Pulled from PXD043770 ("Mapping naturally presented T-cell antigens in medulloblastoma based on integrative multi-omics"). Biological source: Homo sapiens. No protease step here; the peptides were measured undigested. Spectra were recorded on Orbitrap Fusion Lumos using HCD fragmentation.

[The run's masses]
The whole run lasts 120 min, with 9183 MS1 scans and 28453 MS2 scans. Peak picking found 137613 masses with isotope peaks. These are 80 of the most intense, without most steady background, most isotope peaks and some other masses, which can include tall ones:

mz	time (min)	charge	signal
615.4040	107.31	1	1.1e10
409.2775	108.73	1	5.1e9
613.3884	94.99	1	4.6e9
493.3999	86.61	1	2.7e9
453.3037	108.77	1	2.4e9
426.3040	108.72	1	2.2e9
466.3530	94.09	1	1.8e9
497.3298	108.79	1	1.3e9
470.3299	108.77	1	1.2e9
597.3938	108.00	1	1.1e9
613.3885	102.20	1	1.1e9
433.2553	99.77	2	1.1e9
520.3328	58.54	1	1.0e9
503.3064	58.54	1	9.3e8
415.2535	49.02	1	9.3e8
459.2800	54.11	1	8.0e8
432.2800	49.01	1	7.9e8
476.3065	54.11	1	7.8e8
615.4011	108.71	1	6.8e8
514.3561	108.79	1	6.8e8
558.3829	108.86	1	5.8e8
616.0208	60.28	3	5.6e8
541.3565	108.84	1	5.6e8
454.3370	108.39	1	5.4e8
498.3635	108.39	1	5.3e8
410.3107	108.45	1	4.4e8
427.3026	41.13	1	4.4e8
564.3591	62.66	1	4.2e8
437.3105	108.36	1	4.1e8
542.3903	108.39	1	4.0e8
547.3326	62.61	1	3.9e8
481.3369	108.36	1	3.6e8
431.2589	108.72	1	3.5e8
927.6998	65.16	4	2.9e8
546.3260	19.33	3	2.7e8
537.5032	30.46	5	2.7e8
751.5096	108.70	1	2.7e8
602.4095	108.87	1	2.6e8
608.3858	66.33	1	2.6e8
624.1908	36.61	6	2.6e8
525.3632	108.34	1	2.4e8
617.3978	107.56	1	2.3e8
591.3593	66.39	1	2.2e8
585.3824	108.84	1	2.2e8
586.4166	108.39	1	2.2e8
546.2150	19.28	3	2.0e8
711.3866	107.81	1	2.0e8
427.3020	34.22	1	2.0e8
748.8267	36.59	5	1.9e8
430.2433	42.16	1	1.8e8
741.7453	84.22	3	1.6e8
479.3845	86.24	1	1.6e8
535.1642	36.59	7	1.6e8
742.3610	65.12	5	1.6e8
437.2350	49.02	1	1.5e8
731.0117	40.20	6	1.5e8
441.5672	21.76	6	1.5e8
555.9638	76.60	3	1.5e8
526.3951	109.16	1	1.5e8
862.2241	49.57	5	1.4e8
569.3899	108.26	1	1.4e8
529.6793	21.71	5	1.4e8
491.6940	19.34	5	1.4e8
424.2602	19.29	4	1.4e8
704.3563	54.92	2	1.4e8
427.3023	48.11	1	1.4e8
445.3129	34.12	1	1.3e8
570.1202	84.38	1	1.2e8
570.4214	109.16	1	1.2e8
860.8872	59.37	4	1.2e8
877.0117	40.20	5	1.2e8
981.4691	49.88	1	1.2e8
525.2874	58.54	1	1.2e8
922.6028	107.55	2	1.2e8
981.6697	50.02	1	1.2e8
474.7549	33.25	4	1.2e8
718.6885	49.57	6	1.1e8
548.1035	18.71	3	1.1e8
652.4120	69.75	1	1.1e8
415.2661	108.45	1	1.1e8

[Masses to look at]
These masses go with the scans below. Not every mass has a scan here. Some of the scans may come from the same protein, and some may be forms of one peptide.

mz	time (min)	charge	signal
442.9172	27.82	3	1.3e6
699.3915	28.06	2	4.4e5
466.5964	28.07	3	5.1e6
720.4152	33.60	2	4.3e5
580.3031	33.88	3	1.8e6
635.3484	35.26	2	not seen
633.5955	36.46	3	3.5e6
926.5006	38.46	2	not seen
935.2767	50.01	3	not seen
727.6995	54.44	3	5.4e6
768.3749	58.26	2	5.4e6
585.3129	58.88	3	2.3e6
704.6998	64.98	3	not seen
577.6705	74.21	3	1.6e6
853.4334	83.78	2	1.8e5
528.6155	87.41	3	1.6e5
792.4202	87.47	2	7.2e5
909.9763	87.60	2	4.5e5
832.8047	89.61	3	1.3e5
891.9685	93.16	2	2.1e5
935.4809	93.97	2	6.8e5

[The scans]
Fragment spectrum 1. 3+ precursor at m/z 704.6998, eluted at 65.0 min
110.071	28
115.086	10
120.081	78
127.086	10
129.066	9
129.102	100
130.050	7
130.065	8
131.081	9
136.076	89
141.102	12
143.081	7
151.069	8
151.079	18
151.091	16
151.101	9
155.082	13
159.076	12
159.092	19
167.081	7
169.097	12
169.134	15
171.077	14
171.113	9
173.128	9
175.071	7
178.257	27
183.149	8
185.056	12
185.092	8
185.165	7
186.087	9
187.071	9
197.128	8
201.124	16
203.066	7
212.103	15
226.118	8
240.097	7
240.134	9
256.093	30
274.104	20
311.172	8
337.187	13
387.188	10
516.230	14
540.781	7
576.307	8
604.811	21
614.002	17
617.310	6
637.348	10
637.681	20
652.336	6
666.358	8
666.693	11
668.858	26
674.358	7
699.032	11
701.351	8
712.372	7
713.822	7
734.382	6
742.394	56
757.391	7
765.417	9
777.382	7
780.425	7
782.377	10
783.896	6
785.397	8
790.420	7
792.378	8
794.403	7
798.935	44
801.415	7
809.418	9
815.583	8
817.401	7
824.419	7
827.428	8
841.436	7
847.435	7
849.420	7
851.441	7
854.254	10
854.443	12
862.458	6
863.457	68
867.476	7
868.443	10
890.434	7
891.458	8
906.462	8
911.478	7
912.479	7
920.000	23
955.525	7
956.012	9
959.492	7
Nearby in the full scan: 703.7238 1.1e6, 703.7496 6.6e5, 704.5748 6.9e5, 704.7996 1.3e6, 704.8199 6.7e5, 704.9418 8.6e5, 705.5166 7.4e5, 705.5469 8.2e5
Peaks accounted for: 851.441 y7+, 540.781 y10++ +ASA, 604.811 y11++ +Q, 668.858 y12++ +K, 742.394 y13++ +F, 798.935 y14++ +I, 863.457 y15++ +E, 920.000 y16++ +L, 955.525 y17++ +A, 637.348 y17+++, 666.358 y18+++ +S, 203.066 b2+ +DS, 274.104 b3+ +A, 387.188 b4+ +L, 516.230 b5+ +E, 790.420 y14-NH3++, 854.443 y15-H2O++, 911.478 y16-NH3++, 185.056 b2-H2O+, 256.093 b3-H2O+, 175.071 a2+, 120.081 imm F, 637.681 y17+++ 13C, 666.693 y18+++ 13C
Peptide: DSALEIFKQASAFSRASQR
P(correct): 99%
Competing matches: none in contention
From: Transforming growth factor-beta-induced protein ig-h3 (TGFBI, Q15582)

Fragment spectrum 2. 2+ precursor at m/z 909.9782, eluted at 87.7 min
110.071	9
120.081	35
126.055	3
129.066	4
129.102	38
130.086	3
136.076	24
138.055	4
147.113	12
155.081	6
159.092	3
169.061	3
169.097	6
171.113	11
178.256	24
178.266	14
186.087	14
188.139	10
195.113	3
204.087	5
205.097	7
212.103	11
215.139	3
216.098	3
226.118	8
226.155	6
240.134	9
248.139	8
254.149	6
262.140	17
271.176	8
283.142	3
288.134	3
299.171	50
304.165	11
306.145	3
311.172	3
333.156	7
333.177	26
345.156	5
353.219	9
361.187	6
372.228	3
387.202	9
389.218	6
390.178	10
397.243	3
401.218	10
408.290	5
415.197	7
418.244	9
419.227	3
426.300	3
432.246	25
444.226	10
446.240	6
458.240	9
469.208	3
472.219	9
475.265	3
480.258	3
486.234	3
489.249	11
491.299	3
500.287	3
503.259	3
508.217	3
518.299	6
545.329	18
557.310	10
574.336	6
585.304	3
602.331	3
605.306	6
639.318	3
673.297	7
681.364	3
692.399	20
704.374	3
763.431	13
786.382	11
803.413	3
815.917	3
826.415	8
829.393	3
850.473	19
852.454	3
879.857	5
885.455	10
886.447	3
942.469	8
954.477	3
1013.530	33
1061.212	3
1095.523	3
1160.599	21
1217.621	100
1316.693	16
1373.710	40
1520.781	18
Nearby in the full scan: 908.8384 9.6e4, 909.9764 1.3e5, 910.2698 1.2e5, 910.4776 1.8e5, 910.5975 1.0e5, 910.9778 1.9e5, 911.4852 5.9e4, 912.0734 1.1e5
Peaks accounted for: 147.113 y1+ +K, 262.140 y2+ +D, 333.177 y3+ +A, 432.246 y4+ +V, 545.329 y5+ +L, 692.399 y6+ +F, 763.431 y7+ +A, 850.473 y8+ +S, 1013.530 y9+ +Y, 1160.599 y10+ +F, 1217.621 y11+ +G, 1316.693 y12+ +V, 1373.710 y13+ +G, 1520.781 y14+ +F, 171.113 b2+ +IG, 299.171 b3+ +Q, 446.240 b4+ +F, 503.259 b5+ +G, 602.331 b6+ +V, 129.102 y1-H2O+, 130.086 y1-NH3+, 815.917 y15-H2O++, 486.234 b5-NH3+, 585.304 b6-NH3+, 271.176 a3+, 418.244 a4+, 475.265 a5+, 574.336 a6+, 186.087 internal GQ, 205.097 internal FG, 288.134 internal SAF-H2O, 304.165 internal FGV, 306.145 internal SAF, 333.156 internal GQF, 361.187 internal FGVG, 390.178 internal GQFG, 419.227 internal SAFL, 469.208 internal FYSA, 120.081 imm F, 136.076 imm Y
Peptide: IGQFGVGFYSAFLVADK
P(correct): 99%
Competing matches: none in contention
From: Endoplasmin (HSP90B1, P14625)

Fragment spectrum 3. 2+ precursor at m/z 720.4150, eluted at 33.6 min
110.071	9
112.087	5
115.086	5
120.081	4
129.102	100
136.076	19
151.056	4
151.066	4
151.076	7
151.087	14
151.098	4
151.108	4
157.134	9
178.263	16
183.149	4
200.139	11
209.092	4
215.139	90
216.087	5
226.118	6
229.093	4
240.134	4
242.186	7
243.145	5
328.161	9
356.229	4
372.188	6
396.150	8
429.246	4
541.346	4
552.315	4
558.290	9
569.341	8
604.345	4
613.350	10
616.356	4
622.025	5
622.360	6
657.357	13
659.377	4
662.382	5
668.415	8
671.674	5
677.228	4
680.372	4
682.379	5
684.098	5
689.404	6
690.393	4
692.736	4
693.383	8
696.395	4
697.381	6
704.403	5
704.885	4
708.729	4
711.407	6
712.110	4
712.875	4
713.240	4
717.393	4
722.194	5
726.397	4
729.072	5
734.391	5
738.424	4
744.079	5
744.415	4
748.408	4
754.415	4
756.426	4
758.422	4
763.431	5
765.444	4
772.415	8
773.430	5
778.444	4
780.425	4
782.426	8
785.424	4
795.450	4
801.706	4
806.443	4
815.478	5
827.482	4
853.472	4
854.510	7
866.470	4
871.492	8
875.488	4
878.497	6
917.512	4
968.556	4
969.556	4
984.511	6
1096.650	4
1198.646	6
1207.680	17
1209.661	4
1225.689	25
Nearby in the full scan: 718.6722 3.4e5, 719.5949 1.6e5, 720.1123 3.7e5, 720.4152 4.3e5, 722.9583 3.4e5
Peaks accounted for: 215.139 y2+ +PV, 772.415 y7+, 871.492 y8+ +V, 1198.646 y11+ +NNV, 242.186 b2+ +LK, 356.229 b3+ +N, 569.341 b5+ +NV, 668.415 b6+ +V, 854.510 b8+ +SV, 968.556 b9+ +N, 1096.650 b10+ +K, 1225.689 b11+ +E, 613.350 b11++, 754.415 y7-H2O+, 853.472 y8-H2O+, 552.315 b5-NH3+, 1207.680 b11-H2O+, 604.345 b11-H2O++, 541.346 a5+, 711.407 parent-H2O++, 328.161 internal NNV, 372.188 internal NKE, 429.246 internal SVNK, 969.556 b9+ 13C
Peptide: LKNNVVSVNKEPV
P(correct): 98%
Competing matches: none in contention
From: Transforming growth factor-beta-induced protein ig-h3 (TGFBI, Q15582)

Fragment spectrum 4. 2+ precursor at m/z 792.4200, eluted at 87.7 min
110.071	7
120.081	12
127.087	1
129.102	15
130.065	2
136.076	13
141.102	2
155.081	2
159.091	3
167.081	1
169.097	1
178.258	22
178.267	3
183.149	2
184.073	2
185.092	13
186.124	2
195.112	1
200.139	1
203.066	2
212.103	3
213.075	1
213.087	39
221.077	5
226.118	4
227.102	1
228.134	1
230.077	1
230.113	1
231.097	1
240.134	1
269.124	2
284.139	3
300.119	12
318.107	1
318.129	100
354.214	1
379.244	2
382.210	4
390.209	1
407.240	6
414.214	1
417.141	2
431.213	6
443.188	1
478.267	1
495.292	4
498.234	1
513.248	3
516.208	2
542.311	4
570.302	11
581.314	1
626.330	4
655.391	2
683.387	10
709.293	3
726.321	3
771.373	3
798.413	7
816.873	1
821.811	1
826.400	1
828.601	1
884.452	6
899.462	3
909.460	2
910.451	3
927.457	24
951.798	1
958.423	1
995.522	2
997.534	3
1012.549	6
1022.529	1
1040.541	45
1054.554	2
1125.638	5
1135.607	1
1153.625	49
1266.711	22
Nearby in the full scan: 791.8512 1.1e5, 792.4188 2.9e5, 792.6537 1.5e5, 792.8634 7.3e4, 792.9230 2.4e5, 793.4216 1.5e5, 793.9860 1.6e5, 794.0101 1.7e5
Peaks accounted for: 221.077 y2+ +DS, 318.129 y3+ +P, 431.213 y4+ +I, 407.240 b4+, 570.302 b5+ +Y, 683.387 b6+ +I, 798.413 b7+ +D, 927.457 b8+ +E, 1040.541 b9+ +L, 1153.625 b10+ +L, 1266.711 b11+ +I, 203.066 y2-H2O+, 300.119 y3-H2O+, 1022.529 b9-H2O+, 1135.607 b10-H2O+, 129.102 a2+, 379.244 a4+, 542.311 a5+, 655.391 a6+, 899.462 a8+, 1012.549 a9+, 185.092 internal PD-CO, 213.087 internal PD, 414.214 internal IHY, 110.071 imm H, 136.076 imm Y
Peptide: GVIHYIDELLIPDS
P(correct): 99%
Competing matches: none in contention
From: Transforming growth factor-beta-induced protein ig-h3 (TGFBI, Q15582)

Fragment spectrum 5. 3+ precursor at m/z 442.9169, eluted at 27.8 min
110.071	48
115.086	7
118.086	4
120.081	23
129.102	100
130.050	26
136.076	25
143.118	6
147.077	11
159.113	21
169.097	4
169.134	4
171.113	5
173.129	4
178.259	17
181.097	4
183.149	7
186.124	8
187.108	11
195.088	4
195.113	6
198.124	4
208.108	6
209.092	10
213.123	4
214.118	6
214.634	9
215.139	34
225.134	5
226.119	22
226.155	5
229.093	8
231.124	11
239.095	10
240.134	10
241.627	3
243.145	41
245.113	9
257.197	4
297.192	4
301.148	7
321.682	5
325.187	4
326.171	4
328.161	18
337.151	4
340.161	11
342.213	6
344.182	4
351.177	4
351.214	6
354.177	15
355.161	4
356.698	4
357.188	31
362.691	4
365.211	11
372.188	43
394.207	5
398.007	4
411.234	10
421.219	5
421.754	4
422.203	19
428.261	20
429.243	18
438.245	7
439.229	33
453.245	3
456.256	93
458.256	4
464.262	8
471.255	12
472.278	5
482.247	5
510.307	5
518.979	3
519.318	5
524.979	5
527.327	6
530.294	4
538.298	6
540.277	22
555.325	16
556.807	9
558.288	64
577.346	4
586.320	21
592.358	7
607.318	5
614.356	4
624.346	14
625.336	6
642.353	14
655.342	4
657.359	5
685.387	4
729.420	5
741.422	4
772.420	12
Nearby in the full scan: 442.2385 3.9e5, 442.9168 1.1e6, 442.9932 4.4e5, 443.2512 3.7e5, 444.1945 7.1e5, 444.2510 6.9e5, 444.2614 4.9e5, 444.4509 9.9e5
Compared with scan 3, this peptide measures about 113.09 Da lighter. Recurring here: scan 3's y2+ and y7+. Moved by the same mass, divided by the ion's charge: scan 3's b3+ to 243.145 (b2+ here), b5+ to 456.256 (b4+ here), b6+ to 555.325 (b5+ here), b8+ to 741.422 (b7+ here), b11++ to 556.807 (b10++ here).
Peaks accounted for: 118.086 y1+ +V, 215.139 y2+ +P, 344.182 y3+ +E, 472.278 y4+ +K, 586.320 y5+ +N, 685.387 y6+ +V, 772.420 y7+ +S, 243.145 b2+ +KN, 357.188 b3+ +N, 456.256 b4+ +V, 555.325 b5+ +V, 642.353 b6+ +S, 321.682 b6++, 741.422 b7+ +V, 556.807 b10++ +NKE, 326.171 y3-H2O+, 225.134 b2-H2O+, 226.119 b2-NH3+, 340.161 b3-NH3+, 438.245 b4-H2O+, 439.229 b4-NH3+, 538.298 b5-NH3+, 624.346 b6-H2O+, 625.336 b6-NH3+, 428.261 a4+, 527.327 a5+, 301.148 internal SVN, 328.161 internal NNV, 342.213 internal VNK, 354.177 internal NKE-H2O, 372.188 internal NKE, 429.243 internal SVNK, 471.255 internal VNKE
Peptide: KNNVVSVNKEPV
P(correct): 99%
Competing matches: none in contention
From: Transforming growth factor-beta-induced protein ig-h3 (TGFBI, Q15582)

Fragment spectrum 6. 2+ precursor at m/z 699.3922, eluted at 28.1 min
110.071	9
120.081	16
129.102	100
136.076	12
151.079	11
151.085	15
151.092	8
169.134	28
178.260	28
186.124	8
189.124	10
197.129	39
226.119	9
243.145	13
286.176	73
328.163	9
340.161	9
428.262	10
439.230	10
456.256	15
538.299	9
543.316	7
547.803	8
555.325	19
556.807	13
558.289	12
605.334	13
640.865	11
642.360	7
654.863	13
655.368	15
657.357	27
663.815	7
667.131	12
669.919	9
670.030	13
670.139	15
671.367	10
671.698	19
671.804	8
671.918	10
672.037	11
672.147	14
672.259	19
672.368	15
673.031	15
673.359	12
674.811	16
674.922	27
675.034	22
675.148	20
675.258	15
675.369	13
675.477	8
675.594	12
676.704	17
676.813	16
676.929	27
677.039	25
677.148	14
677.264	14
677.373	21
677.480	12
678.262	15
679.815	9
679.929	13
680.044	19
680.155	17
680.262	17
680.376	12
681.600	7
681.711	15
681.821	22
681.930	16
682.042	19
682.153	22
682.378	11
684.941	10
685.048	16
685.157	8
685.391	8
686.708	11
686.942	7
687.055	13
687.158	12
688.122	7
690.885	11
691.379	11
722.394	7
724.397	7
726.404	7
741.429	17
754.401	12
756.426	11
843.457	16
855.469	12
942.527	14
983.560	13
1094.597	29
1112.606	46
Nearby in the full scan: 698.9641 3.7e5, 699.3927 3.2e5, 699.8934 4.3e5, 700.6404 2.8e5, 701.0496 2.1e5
Compared with scan 5, the neutral mass is about 71.04 Da heavier. Recurring here: scan 5's b2+, b4+, b5+, b6+, b7+ and b10++. Moved by the same mass: scan 5's y1+ to 189.124 (y2+ here), y2+ to 286.176 (y3+ here), y4+ to 543.316 (y5+ here), y5+ to 657.357 (y6+ here), y6+ to 756.426 (y7+ here).
Peaks accounted for: 189.124 y2+ +VA, 286.176 y3+ +P, 543.316 y5+ +KE, 657.357 y6+ +N, 756.426 y7+ +V, 843.457 y8+ +S, 942.527 y9+ +V, 243.145 b2+ +KN, 456.256 b4+ +NV, 555.325 b5+ +V, 642.360 b6+ +S, 741.429 b7+ +V, 855.469 b8+ +N, 983.560 b9+ +K, 1112.606 b10+ +E, 556.807 b10++, 605.334 b11++ +P, 654.863 b12++ +V, 226.119 b2-NH3+, 340.161 b3-NH3+, 439.230 b4-NH3+, 538.299 b5-NH3+, 724.397 b7-NH3+, 1094.597 b10-H2O+, 547.803 b10-H2O++, 428.262 a4+, 690.885 parent-NH3++, 328.163 internal NNV, 655.368 b12++ 13C
Peptide: KNNVVSVNKEPVA
P(correct): 99%
Competing matches: none in contention
From: Transforming growth factor-beta-induced protein ig-h3 (TGFBI, Q15582)

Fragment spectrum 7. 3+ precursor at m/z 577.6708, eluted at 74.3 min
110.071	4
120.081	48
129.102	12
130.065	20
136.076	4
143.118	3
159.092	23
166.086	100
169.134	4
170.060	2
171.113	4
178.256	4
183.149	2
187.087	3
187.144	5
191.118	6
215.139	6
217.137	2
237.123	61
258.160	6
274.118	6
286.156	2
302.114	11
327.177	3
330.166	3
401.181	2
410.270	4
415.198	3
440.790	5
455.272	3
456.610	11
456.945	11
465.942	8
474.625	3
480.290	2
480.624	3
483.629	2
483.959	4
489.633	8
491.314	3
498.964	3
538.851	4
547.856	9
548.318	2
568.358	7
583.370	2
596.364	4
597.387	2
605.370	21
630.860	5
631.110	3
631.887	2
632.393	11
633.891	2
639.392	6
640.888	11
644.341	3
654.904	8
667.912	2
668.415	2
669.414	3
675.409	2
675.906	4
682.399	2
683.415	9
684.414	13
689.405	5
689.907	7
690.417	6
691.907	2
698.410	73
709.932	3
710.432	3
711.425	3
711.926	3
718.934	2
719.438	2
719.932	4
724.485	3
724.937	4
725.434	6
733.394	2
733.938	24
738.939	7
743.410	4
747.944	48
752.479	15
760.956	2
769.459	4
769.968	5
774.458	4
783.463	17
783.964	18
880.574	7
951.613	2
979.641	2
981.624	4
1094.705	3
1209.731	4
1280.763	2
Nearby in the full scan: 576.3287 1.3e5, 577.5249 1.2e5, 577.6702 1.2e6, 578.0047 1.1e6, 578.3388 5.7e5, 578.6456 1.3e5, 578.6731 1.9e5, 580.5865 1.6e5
Peaks accounted for: 166.086 y1+ +F, 237.123 y2+ +A, 327.177 b3+ +(+42.01)-AGR, 455.272 b4+ +K, 568.358 b5+ +L, 639.392 b6+ +A, 752.479 b7+ +L, 880.574 b8+ +K, 440.790 b8++, 981.624 b9+ +T, 491.314 b9++, 1094.705 b10+ +I, 547.856 b10++, 1209.731 b11+ +D, 605.370 b11++, 698.410 b12++ +W, 747.944 b13++ +V, 783.463 b14++ +A, 538.851 b10-H2O++, 596.364 b11-H2O++, 689.405 b12-H2O++, 738.939 b13-H2O++, 774.458 b14-H2O++, 724.485 a7+, 143.118 internal VA-CO, 171.113 internal VA, 187.144 internal TI-CO, 215.139 internal TI, 258.160 internal WV-CO, 274.118 internal DW-CO, 286.156 internal WV, 302.114 internal DW, 330.166 internal TID, 401.181 internal DWV, 415.198 internal IDW, 120.081 imm F, 159.092 imm W, 689.907 b12-H2O++ 13C, 783.964 b14++ 13C
Peptide: (+42.01)-AGRKLALKTIDWVAF
P(correct): 99%
Competing matches: none in contention
From: ATP synthase peripheral stalk subunit d, mitochondrial (ATP5PD, O75947)

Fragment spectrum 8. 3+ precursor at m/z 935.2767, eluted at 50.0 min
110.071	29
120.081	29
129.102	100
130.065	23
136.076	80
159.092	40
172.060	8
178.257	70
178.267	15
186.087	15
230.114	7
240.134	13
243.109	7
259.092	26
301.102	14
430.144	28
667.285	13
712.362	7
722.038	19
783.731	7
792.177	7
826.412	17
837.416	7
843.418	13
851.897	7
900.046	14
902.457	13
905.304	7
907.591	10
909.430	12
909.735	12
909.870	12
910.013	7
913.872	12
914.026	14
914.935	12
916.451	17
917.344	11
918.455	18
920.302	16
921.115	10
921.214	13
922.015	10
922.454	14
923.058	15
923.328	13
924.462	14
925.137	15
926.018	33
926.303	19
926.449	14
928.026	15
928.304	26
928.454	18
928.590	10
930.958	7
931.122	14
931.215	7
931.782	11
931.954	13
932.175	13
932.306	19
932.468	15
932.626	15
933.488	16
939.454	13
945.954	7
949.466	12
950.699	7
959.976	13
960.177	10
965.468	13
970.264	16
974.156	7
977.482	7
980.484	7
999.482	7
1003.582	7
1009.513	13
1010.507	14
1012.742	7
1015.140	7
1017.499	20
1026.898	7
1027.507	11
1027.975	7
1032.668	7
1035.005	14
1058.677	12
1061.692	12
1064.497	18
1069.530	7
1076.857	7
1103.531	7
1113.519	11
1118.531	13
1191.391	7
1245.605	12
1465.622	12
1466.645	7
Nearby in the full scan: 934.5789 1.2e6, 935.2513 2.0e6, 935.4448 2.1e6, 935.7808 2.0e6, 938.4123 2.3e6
Peaks accounted for: no ion series assigned
Peptide: not identified

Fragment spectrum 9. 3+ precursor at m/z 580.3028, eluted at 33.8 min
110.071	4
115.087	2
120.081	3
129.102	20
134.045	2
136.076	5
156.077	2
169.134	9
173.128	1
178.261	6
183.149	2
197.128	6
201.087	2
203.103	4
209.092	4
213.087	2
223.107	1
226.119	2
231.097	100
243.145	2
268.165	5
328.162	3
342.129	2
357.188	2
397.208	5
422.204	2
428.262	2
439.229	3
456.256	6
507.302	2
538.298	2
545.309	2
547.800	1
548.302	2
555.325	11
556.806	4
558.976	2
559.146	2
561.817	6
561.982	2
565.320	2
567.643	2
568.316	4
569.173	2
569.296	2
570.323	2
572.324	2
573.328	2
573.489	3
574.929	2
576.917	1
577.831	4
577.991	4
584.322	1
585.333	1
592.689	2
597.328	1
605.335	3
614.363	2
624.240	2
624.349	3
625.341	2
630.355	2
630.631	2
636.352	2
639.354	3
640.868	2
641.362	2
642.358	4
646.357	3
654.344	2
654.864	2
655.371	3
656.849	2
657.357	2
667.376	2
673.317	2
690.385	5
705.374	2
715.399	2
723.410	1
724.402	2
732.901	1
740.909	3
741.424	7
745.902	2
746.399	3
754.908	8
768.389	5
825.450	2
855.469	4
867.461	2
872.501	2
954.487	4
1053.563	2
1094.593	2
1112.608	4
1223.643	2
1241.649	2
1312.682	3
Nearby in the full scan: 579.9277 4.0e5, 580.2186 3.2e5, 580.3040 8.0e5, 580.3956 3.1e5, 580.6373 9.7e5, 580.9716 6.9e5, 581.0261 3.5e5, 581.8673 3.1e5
Compared with scan 6, this peptide measures about 341.12 Da heavier. Shared peaks include that scan's b5+, b6+, b7+, b8+, b10+, b10++, b11++ and b12++.
Peaks accounted for: 134.045 y1+ +D, 231.097 y2+ +P, 243.145 b2+ +KN, 357.188 b3+ +N, 456.256 b4+ +V, 555.325 b5+ +V, 642.358 b6+ +S, 741.424 b7+ +V, 855.469 b8+ +N, 1112.608 b10+ +KE, 556.806 b10++, 605.335 b11++ +P, 654.864 b12++ +V, 690.385 b13++ +A, 754.908 b14++ +E, 213.087 y2-H2O+, 342.129 y3-H2O+, 226.119 b2-NH3+, 439.229 b4-NH3+, 538.298 b5-NH3+, 624.349 b6-H2O+, 723.410 b7-H2O+, 724.402 b7-NH3+, 1094.593 b10-H2O+, 547.800 b10-H2O++, 646.357 b12-NH3++, 745.902 b14-H2O++, 746.399 b14-NH3++, 428.262 a4+, 614.363 a6+, 169.134 internal PV-CO, 197.128 internal PV, 201.087 internal AE, 268.165 internal PVA, 328.162 internal NNV, 397.208 internal EPVA, 655.371 b12++ 13C
Peptide: KNNVVSVNKEPVAEPD
P(correct): 99%
Competing matches: none in contention
From: Transforming growth factor-beta-induced protein ig-h3 (TGFBI, Q15582)

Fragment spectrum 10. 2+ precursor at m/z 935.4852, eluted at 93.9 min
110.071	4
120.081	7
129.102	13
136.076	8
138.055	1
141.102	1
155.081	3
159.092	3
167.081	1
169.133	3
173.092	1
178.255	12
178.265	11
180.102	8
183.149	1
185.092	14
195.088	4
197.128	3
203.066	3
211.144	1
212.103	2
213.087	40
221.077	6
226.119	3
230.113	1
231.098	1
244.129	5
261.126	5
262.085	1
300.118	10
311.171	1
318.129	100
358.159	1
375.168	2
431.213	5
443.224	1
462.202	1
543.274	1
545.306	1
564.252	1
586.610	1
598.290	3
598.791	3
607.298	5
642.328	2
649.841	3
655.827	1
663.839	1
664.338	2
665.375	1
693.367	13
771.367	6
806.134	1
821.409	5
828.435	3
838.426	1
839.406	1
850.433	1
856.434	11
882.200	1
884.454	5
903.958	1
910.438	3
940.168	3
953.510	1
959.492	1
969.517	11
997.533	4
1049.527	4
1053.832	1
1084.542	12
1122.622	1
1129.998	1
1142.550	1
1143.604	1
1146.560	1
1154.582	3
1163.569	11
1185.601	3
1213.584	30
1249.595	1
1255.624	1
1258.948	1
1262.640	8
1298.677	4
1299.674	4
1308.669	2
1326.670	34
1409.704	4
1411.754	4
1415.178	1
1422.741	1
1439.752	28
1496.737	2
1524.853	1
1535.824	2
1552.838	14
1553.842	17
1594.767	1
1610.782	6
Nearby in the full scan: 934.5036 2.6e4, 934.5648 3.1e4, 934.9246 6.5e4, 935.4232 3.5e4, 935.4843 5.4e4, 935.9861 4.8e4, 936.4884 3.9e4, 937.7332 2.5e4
Against scan 4, the neutral mass is about 286.13 Da heavier. Shared peaks include that scan's y2+, y3+ and y4+. Shifted by that mass: that scan's b4+ to 693.367 (b7+ here), b5+ to 856.434 (b8+ here), b6+ to 969.517 (b9+ here), b7+ to 1084.542 (b10+ here), b8+ to 1213.584 (b11+ here).
Peaks accounted for: 221.077 y2+ +DS, 318.129 y3+ +P, 431.213 y4+ +I, 173.092 b2+ +AT, 443.224 b5+ +NGV, 693.367 b7+ +IH, 856.434 b8+ +Y, 969.517 b9+ +I, 1084.542 b10+ +D, 1213.584 b11+ +E, 607.298 b11++, 1326.670 b12+ +L, 663.839 b12++, 1439.752 b13+ +L, 1552.838 b14+ +I, 203.066 y2-H2O+, 300.118 y3-H2O+, 155.081 b2-H2O+, 838.426 b8-H2O+, 839.406 b8-NH3+, 598.290 b11-H2O++, 1308.669 b12-H2O+, 1535.824 b14-NH3+, 665.375 a7+, 828.435 a8+, 1298.677 a12+, 1411.754 a13+, 183.149 internal IP-CO, 185.092 internal PD-CO, 211.144 internal IP, 213.087 internal PD, 358.159 internal IDE, 110.071 imm H, 136.076 imm Y, 598.791 b11-H2O++ 13C, 664.338 b12++ 13C, 1299.674 a12+ 13C, 1553.842 b14+ 13C
Peptide: ATNGVIHYIDELLIPDS
P(correct): 98%
Competing matches: none in contention
From: Transforming growth factor-beta-induced protein ig-h3 (TGFBI, Q15582)

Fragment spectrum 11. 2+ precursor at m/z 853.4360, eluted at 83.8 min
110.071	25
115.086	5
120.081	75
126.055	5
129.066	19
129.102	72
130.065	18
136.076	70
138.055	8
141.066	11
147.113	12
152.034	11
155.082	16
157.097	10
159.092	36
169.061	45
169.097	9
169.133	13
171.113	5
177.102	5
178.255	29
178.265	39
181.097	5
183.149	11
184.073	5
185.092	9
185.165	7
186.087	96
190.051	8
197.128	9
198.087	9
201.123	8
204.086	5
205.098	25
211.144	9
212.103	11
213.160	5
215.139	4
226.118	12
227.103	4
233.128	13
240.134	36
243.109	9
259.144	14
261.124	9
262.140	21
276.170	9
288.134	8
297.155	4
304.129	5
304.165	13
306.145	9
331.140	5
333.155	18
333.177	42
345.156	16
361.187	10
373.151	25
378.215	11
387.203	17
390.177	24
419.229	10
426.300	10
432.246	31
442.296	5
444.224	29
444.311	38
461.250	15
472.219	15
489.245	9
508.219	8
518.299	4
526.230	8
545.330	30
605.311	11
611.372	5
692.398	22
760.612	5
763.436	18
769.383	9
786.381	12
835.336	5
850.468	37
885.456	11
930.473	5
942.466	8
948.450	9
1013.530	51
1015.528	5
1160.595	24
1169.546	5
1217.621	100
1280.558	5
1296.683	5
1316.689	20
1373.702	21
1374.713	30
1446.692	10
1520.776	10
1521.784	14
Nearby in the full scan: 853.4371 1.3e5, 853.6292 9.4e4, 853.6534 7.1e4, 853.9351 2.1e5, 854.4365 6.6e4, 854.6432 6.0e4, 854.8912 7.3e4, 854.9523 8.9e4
Against scan 2, the neutral mass is about 113.08 Da lighter. Shared peaks include that scan's y6+, y7+, y8+, y9+, y10+, y11+, y12+ and y14+. Shifted by that mass: that scan's b3+ to 186.087 (b2+ here), b4+ to 333.155 (b3+ here), b5+ to 390.177 (b4+ here), b6+ to 489.245 (b5+ here).
Peaks accounted for: 147.113 y1+ +K, 262.140 y2+ +D, 333.177 y3+ +A, 432.246 y4+ +V, 545.330 y5+ +L, 692.398 y6+ +F, 763.436 y7+ +A, 850.468 y8+ +S, 1013.530 y9+ +Y, 1160.595 y10+ +F, 1217.621 y11+ +G, 1316.689 y12+ +V, 1520.776 y14+ +FG, 186.087 b2+ +GQ, 333.155 b3+ +F, 390.177 b4+ +G, 489.245 b5+ +V, 1373.702 b13+, 129.102 y1-H2O+, 169.061 b2-NH3+, 373.151 b4-NH3+, 472.219 b5-NH3+, 461.250 a5+, 157.097 internal GV, 171.113 internal VA, 177.102 internal FG-CO, 185.165 internal LV-CO, 205.098 internal FG, 213.160 internal LV, 288.134 internal SAF-H2O, 304.165 internal FGV, 306.145 internal SAF, 361.187 internal FGVG, 419.229 internal SAFL, 120.081 imm F, 136.076 imm Y, 1374.713 b13+ 13C, 1521.784 y14+ 13C
Peptide: GQFGVGFYSAFLVADK
P(correct): 99%
Competing matches: none in contention
From: Endoplasmin (HSP90B1, P14625)

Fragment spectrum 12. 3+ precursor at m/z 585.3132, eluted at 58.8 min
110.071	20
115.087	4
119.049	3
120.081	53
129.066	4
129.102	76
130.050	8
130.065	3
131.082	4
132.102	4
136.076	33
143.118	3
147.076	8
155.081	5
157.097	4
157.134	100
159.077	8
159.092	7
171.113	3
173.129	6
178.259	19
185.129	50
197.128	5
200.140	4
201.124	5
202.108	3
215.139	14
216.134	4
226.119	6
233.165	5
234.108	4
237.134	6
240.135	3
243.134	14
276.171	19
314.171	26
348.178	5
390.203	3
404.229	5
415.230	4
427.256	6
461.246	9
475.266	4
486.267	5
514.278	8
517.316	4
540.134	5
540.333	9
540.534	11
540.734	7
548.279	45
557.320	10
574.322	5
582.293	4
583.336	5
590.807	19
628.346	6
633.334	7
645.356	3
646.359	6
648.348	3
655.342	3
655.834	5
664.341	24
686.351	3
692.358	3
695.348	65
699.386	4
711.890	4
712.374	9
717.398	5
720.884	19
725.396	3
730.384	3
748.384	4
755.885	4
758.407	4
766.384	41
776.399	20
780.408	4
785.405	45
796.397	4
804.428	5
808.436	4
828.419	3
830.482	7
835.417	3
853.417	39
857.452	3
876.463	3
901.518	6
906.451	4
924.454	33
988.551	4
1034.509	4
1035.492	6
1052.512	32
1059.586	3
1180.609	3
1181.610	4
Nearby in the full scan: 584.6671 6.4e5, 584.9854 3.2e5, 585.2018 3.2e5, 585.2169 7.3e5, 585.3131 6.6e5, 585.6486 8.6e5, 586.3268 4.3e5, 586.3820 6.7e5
Peaks accounted for: 147.076 y1+ +Q, 234.108 y2+ +S, 461.246 y4+ +RA, 548.279 y5+ +S, 695.348 y6+ +F, 348.178 y6++, 766.384 y7+ +A, 853.417 y8+ +S, 924.454 y9+ +A, 1052.512 y10+ +Q, 1180.609 y11+ +K, 590.807 y11++, 664.341 y12++ +F, 720.884 y13++ +I, 785.405 y14++ +E, 185.129 b2+ +AL, 314.171 b3+ +E, 427.256 b4+ +I, 574.322 b5+ +F, 830.482 b7+ +KQ, 901.518 b8+ +A, 988.551 b9+ +S, 1059.586 b10+ +A, 725.396 b13++ +FSR, 804.428 b15++ +AS, 129.066 y1-H2O+, 130.050 y1-NH3+, 906.451 y9-H2O+, 1034.509 y10-H2O+, 1035.492 y10-NH3+, 582.293 y11-NH3++, 655.342 y12-H2O++, 655.834 y12-NH3++, 712.374 y13-NH3++, 776.399 y14-H2O++, 486.267 b9-NH3++, 157.134 a2+, 131.082 internal AS-CO, 159.077 internal AS, 215.139 internal LE-CO, 243.134 internal LE, 276.171 internal FK, 390.203 internal EIF, 404.229 internal FKQ, 415.230 internal KQAS, 475.266 internal FKQA, 517.316 internal IFKQ, 120.081 imm F
Peptide: ALEIFKQASAFSRASQ
P(correct): 99%
Competing matches: none in contention
From: Transforming growth factor-beta-induced protein ig-h3 (TGFBI, Q15582)

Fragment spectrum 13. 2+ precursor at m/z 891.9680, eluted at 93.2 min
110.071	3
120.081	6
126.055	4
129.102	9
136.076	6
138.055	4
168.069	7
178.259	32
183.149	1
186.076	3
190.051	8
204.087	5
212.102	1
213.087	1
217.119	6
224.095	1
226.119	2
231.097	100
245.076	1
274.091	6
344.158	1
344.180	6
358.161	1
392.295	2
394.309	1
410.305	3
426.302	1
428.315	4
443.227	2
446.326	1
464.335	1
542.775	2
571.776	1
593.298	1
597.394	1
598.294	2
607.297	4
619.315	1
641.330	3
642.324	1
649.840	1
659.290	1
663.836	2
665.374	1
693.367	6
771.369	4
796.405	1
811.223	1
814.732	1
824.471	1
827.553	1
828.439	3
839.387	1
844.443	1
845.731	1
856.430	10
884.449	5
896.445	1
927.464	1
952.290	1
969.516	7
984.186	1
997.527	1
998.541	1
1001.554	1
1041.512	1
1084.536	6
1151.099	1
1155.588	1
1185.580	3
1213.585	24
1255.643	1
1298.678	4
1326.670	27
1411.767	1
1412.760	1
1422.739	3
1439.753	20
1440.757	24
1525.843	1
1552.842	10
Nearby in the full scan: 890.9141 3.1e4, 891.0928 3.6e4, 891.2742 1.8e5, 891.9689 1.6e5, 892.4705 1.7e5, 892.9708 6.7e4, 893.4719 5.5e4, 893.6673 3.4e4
Relative to scan 10, the neutral mass is about 87.03 Da lighter. Recurring here: scan 10's b9+, b10+, b11+, b11++, b12+, b12++, b13+ and b14+. Shifted by that mass: that scan's y3+ to 231.097 (y2+ here), y4+ to 344.180 (y3+ here).
Peaks accounted for: 231.097 y2+ +PD, 344.180 y3+ +I, 344.158 b4+, 443.227 b5+ +V, 693.367 b7+ +IH, 856.430 b8+ +Y, 969.516 b9+ +I, 1084.536 b10+ +D, 542.775 b10++, 1213.585 b11+ +E, 607.297 b11++, 1326.670 b12+ +L, 663.836 b12++, 1439.753 b13+ +L, 1552.842 b14+ +I, 213.087 y2-H2O+, 796.405 y7-H2O+, 598.294 b11-H2O++, 1422.739 b13-NH3+, 665.374 a7+, 828.439 a8+, 1298.678 a12+, 1411.767 a13+, 245.076 internal DE, 358.161 internal IDE, 110.071 imm H, 136.076 imm Y, 1412.760 a13+ 13C, 1440.757 b13+ 13C
Peptide: ATNGVIHYIDELLIPD
P(correct): 99%
Competing matches: none in contention
From: Transforming growth factor-beta-induced protein ig-h3 (TGFBI, Q15582)

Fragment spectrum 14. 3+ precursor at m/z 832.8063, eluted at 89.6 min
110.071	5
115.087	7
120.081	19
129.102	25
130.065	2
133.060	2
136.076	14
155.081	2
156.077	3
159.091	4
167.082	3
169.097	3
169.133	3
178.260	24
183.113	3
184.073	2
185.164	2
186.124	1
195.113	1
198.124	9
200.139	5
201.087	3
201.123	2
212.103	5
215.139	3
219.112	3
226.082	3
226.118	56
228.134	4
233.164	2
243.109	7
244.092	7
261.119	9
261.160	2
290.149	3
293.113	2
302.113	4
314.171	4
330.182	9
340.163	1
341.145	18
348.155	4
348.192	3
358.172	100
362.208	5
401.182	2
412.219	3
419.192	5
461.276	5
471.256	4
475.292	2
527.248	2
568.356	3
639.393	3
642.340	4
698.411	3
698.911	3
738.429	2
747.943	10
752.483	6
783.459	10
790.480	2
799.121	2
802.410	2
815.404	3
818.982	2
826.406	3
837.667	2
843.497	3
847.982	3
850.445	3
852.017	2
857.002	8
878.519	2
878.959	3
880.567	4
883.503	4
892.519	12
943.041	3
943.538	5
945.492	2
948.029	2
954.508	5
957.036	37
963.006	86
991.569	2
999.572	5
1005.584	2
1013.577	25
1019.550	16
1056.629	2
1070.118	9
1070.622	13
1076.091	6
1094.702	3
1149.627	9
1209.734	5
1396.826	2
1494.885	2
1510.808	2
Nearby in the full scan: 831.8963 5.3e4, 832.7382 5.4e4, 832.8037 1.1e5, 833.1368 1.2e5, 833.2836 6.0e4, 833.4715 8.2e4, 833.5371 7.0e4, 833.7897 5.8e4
Compared with scan 7, this peptide measures about 765.41 Da heavier. Shared peaks include scan 7's b6+, b7+, b8+, b10+, b11+, b12++, b13++ and b14++.
Peaks accounted for: 133.060 y1+ +N, 261.119 y2+ +Q, 358.172 y3+ +P, 471.256 y4+ +I, 568.356 b5+, 639.393 b6+ +A, 752.483 b7+ +L, 880.567 b8+ +K, 1094.702 b10+ +TI, 1209.734 b11+ +D, 698.411 b12++ +W, 1494.885 b13+ +V, 747.943 b13++, 783.459 b14++ +A, 857.002 b15++ +F, 892.519 b16++ +A, 957.036 b17++ +E, 1013.577 b18++ +I, 1070.118 b19++ +I, 243.109 y2-H2O+, 244.092 y2-NH3+, 340.163 y3-H2O+, 341.145 y3-NH3+, 847.982 b15-H2O++, 883.503 b16-H2O++, 948.029 b17-H2O++, 198.124 internal PQ-CO, 201.087 internal AE, 215.139 internal TI, 219.112 internal AF, 226.118 internal PQ, 290.149 internal AFA, 302.113 internal DW, 314.171 internal AEI, 348.155 internal FAE, 401.182 internal DWV, 419.192 internal AFAE, 120.081 imm F, 159.091 imm W, 698.911 b12++ 13C, 1070.622 b19++ 13C
Peptide: (+42.01)-AGRKLALKTIDWVAFAEIIPQN
P(correct): 90%
Competing matches: AGRK(+42.01)LALKTIDWVAFAEIIPQN (confidence 5%)
From: ATP synthase peripheral stalk subunit d, mitochondrial (ATP5PD, O75947)

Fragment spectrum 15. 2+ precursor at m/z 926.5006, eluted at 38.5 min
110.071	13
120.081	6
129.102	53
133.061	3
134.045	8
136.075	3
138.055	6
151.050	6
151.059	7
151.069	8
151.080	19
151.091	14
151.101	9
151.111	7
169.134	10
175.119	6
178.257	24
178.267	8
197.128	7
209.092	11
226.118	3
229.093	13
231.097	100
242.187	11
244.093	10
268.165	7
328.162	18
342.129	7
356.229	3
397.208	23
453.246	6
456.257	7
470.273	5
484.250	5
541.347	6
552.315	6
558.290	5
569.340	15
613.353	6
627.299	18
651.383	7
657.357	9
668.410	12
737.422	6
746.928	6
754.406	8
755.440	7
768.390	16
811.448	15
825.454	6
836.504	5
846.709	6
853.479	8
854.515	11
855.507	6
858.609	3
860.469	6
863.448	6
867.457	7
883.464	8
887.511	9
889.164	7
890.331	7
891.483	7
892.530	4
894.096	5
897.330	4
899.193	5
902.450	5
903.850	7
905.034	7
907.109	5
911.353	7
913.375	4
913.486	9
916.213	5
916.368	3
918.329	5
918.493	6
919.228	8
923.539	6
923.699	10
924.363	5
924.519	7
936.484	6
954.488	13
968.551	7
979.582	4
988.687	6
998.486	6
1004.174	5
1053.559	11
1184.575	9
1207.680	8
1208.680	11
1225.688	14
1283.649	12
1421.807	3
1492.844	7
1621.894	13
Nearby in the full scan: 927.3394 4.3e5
Relative to scan 9, the neutral mass is about 113.10 Da heavier. Recurring here: that scan's y1+ and y2+. Moved by the same mass, divided by the ion's charge: that scan's b5+ to 668.410 (b6+ here), b7+ to 854.515 (b8+ here), b8+ to 968.551 (b9+ here), b10+ to 1225.688 (b11+ here), b10++ to 613.353 (b11++ here).
Peaks accounted for: 134.045 y1+ +D, 231.097 y2+ +P, 627.299 y6+, 998.486 y9+ +NKE, 1184.575 y11+ +SV, 1283.649 y12+ +V, 242.187 b2+ +LK, 356.229 b3+ +N, 470.273 b4+ +N, 569.340 b5+ +V, 668.410 b6+ +V, 755.440 b7+ +S, 854.515 b8+ +V, 968.551 b9+ +N, 1225.688 b11+ +KE, 613.353 b11++, 1421.807 b13+ +PV, 1492.844 b14+ +A, 746.928 b14++, 1621.894 b15+ +E, 811.448 b15++, 342.129 y3-H2O+, 453.246 b4-NH3+, 552.315 b5-NH3+, 651.383 b6-NH3+, 737.422 b7-H2O+, 836.504 b8-H2O+, 1207.680 b11-H2O+, 541.347 a5+, 268.165 internal PVA, 328.162 internal NNV, 397.208 internal EPVA, 456.257 internal KNNV, 1208.680 b11-H2O+ 13C
Peptide: LKNNVVSVNKEPVAEPD
P(correct): 90%
Competing matches: none in contention
From: Transforming growth factor-beta-induced protein ig-h3 (TGFBI, Q15582)

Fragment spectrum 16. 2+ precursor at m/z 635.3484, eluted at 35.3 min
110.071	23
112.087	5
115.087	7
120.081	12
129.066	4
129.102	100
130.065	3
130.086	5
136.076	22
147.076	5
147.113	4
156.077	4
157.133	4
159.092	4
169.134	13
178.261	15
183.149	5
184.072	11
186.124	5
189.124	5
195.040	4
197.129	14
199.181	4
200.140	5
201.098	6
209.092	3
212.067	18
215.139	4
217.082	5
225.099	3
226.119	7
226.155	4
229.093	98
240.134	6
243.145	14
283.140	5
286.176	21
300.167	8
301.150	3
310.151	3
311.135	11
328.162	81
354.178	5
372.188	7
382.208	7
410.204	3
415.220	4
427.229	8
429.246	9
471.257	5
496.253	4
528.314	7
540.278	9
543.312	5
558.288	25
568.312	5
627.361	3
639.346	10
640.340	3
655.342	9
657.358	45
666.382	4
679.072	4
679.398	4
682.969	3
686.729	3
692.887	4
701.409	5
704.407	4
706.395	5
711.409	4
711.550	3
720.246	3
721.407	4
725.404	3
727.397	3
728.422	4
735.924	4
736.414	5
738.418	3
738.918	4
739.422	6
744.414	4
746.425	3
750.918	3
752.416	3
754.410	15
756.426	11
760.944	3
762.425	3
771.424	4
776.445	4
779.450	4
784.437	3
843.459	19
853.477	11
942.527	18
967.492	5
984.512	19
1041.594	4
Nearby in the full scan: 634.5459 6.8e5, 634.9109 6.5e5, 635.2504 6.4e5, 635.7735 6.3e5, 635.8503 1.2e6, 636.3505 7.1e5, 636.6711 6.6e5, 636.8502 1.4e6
Compared with scan 6, the neutral mass is about 128.09 Da lighter. Shared peaks include scan 6's y2+, y3+, y5+, y6+, y7+, y8+ and y9+. Shifted by that mass: scan 6's b4+ to 328.162 (b3+ here), b5+ to 427.229 (b4+ here), b10+ to 984.512 (b9+ here).
Peaks accounted for: 189.124 y2+ +VA, 286.176 y3+ +P, 415.220 y4+ +E, 543.312 y5+ +K, 657.358 y6+ +N, 756.426 y7+ +V, 843.459 y8+ +S, 942.527 y9+ +V, 1041.594 y10+ +V, 229.093 b2+ +NN, 328.162 b3+ +V, 427.229 b4+ +V, 984.512 b9+, 639.346 y6-H2O+, 738.418 y7-H2O+, 212.067 b2-NH3+, 310.151 b3-H2O+, 311.135 b3-NH3+, 410.204 b4-NH3+, 496.253 b5-H2O+, 967.492 b9-NH3+, 201.098 a2+, 300.167 a3+, 169.134 internal PV-CO, 197.129 internal PV, 243.145 internal NK, 283.140 internal SVN-H2O, 301.150 internal SVN, 354.178 internal NKE-H2O, 372.188 internal NKE, 429.246 internal SVNK, 471.257 internal VNKE
Peptide: NNVVSVNKEPVA
P(correct): 90%
Competing matches: none in contention
From: Transforming growth factor-beta-induced protein ig-h3 (TGFBI, Q15582)

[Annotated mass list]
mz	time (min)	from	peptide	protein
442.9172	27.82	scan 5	KNNVVSVNKEPV	TGFBI
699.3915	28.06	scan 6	KNNVVSVNKEPVA	TGFBI
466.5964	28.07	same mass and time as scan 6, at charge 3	KNNVVSVNKEPVA	TGFBI
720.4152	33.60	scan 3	LKNNVVSVNKEPV	TGFBI
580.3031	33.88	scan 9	KNNVVSVNKEPVAEPD	TGFBI
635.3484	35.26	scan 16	NNVVSVNKEPVA	TGFBI
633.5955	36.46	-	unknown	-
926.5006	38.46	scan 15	LKNNVVSVNKEPVAEPD	TGFBI
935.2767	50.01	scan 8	unknown	-
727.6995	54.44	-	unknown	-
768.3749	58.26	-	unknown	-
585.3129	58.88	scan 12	ALEIFKQASAFSRASQ	TGFBI
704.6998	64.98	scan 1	DSALEIFKQASAFSRASQR	TGFBI
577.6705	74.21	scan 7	(+42.01)-AGRKLALKTIDWVAF	ATP5PD
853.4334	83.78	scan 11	GQFGVGFYSAFLVADK	HSP90B1
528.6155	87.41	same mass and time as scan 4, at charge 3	GVIHYIDELLIPDS	TGFBI
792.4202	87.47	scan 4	GVIHYIDELLIPDS	TGFBI
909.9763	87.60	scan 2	IGQFGVGFYSAFLVADK	HSP90B1
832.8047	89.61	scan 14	(+42.01)-AGRKLALKTIDWVAFAEIIPQN (site uncertain)	ATP5PD
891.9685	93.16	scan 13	ATNGVIHYIDELLIPD	TGFBI
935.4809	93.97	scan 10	ATNGVIHYIDELLIPDS	TGFBI

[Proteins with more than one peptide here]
- Scans 1, 3, 4, 5, 6, 9, 10, 12, 13, 15 and 16: 11 peptides of Transforming growth factor-beta-induced protein ig-h3 (TGFBI, Q15582). These scans cover residues 359-375, 601-617 and 648-666 of its 683 residues.
- Scans 2 and 11: 2 peptides of Endoplasmin (HSP90B1, P14625). These scans cover residues 192-208 of its 803 residues.
- Scans 7 and 14: 2 peptides of ATP synthase peripheral stalk subunit d, mitochondrial (ATP5PD, O75947). These scans cover residues 2-23 of its 161 residues.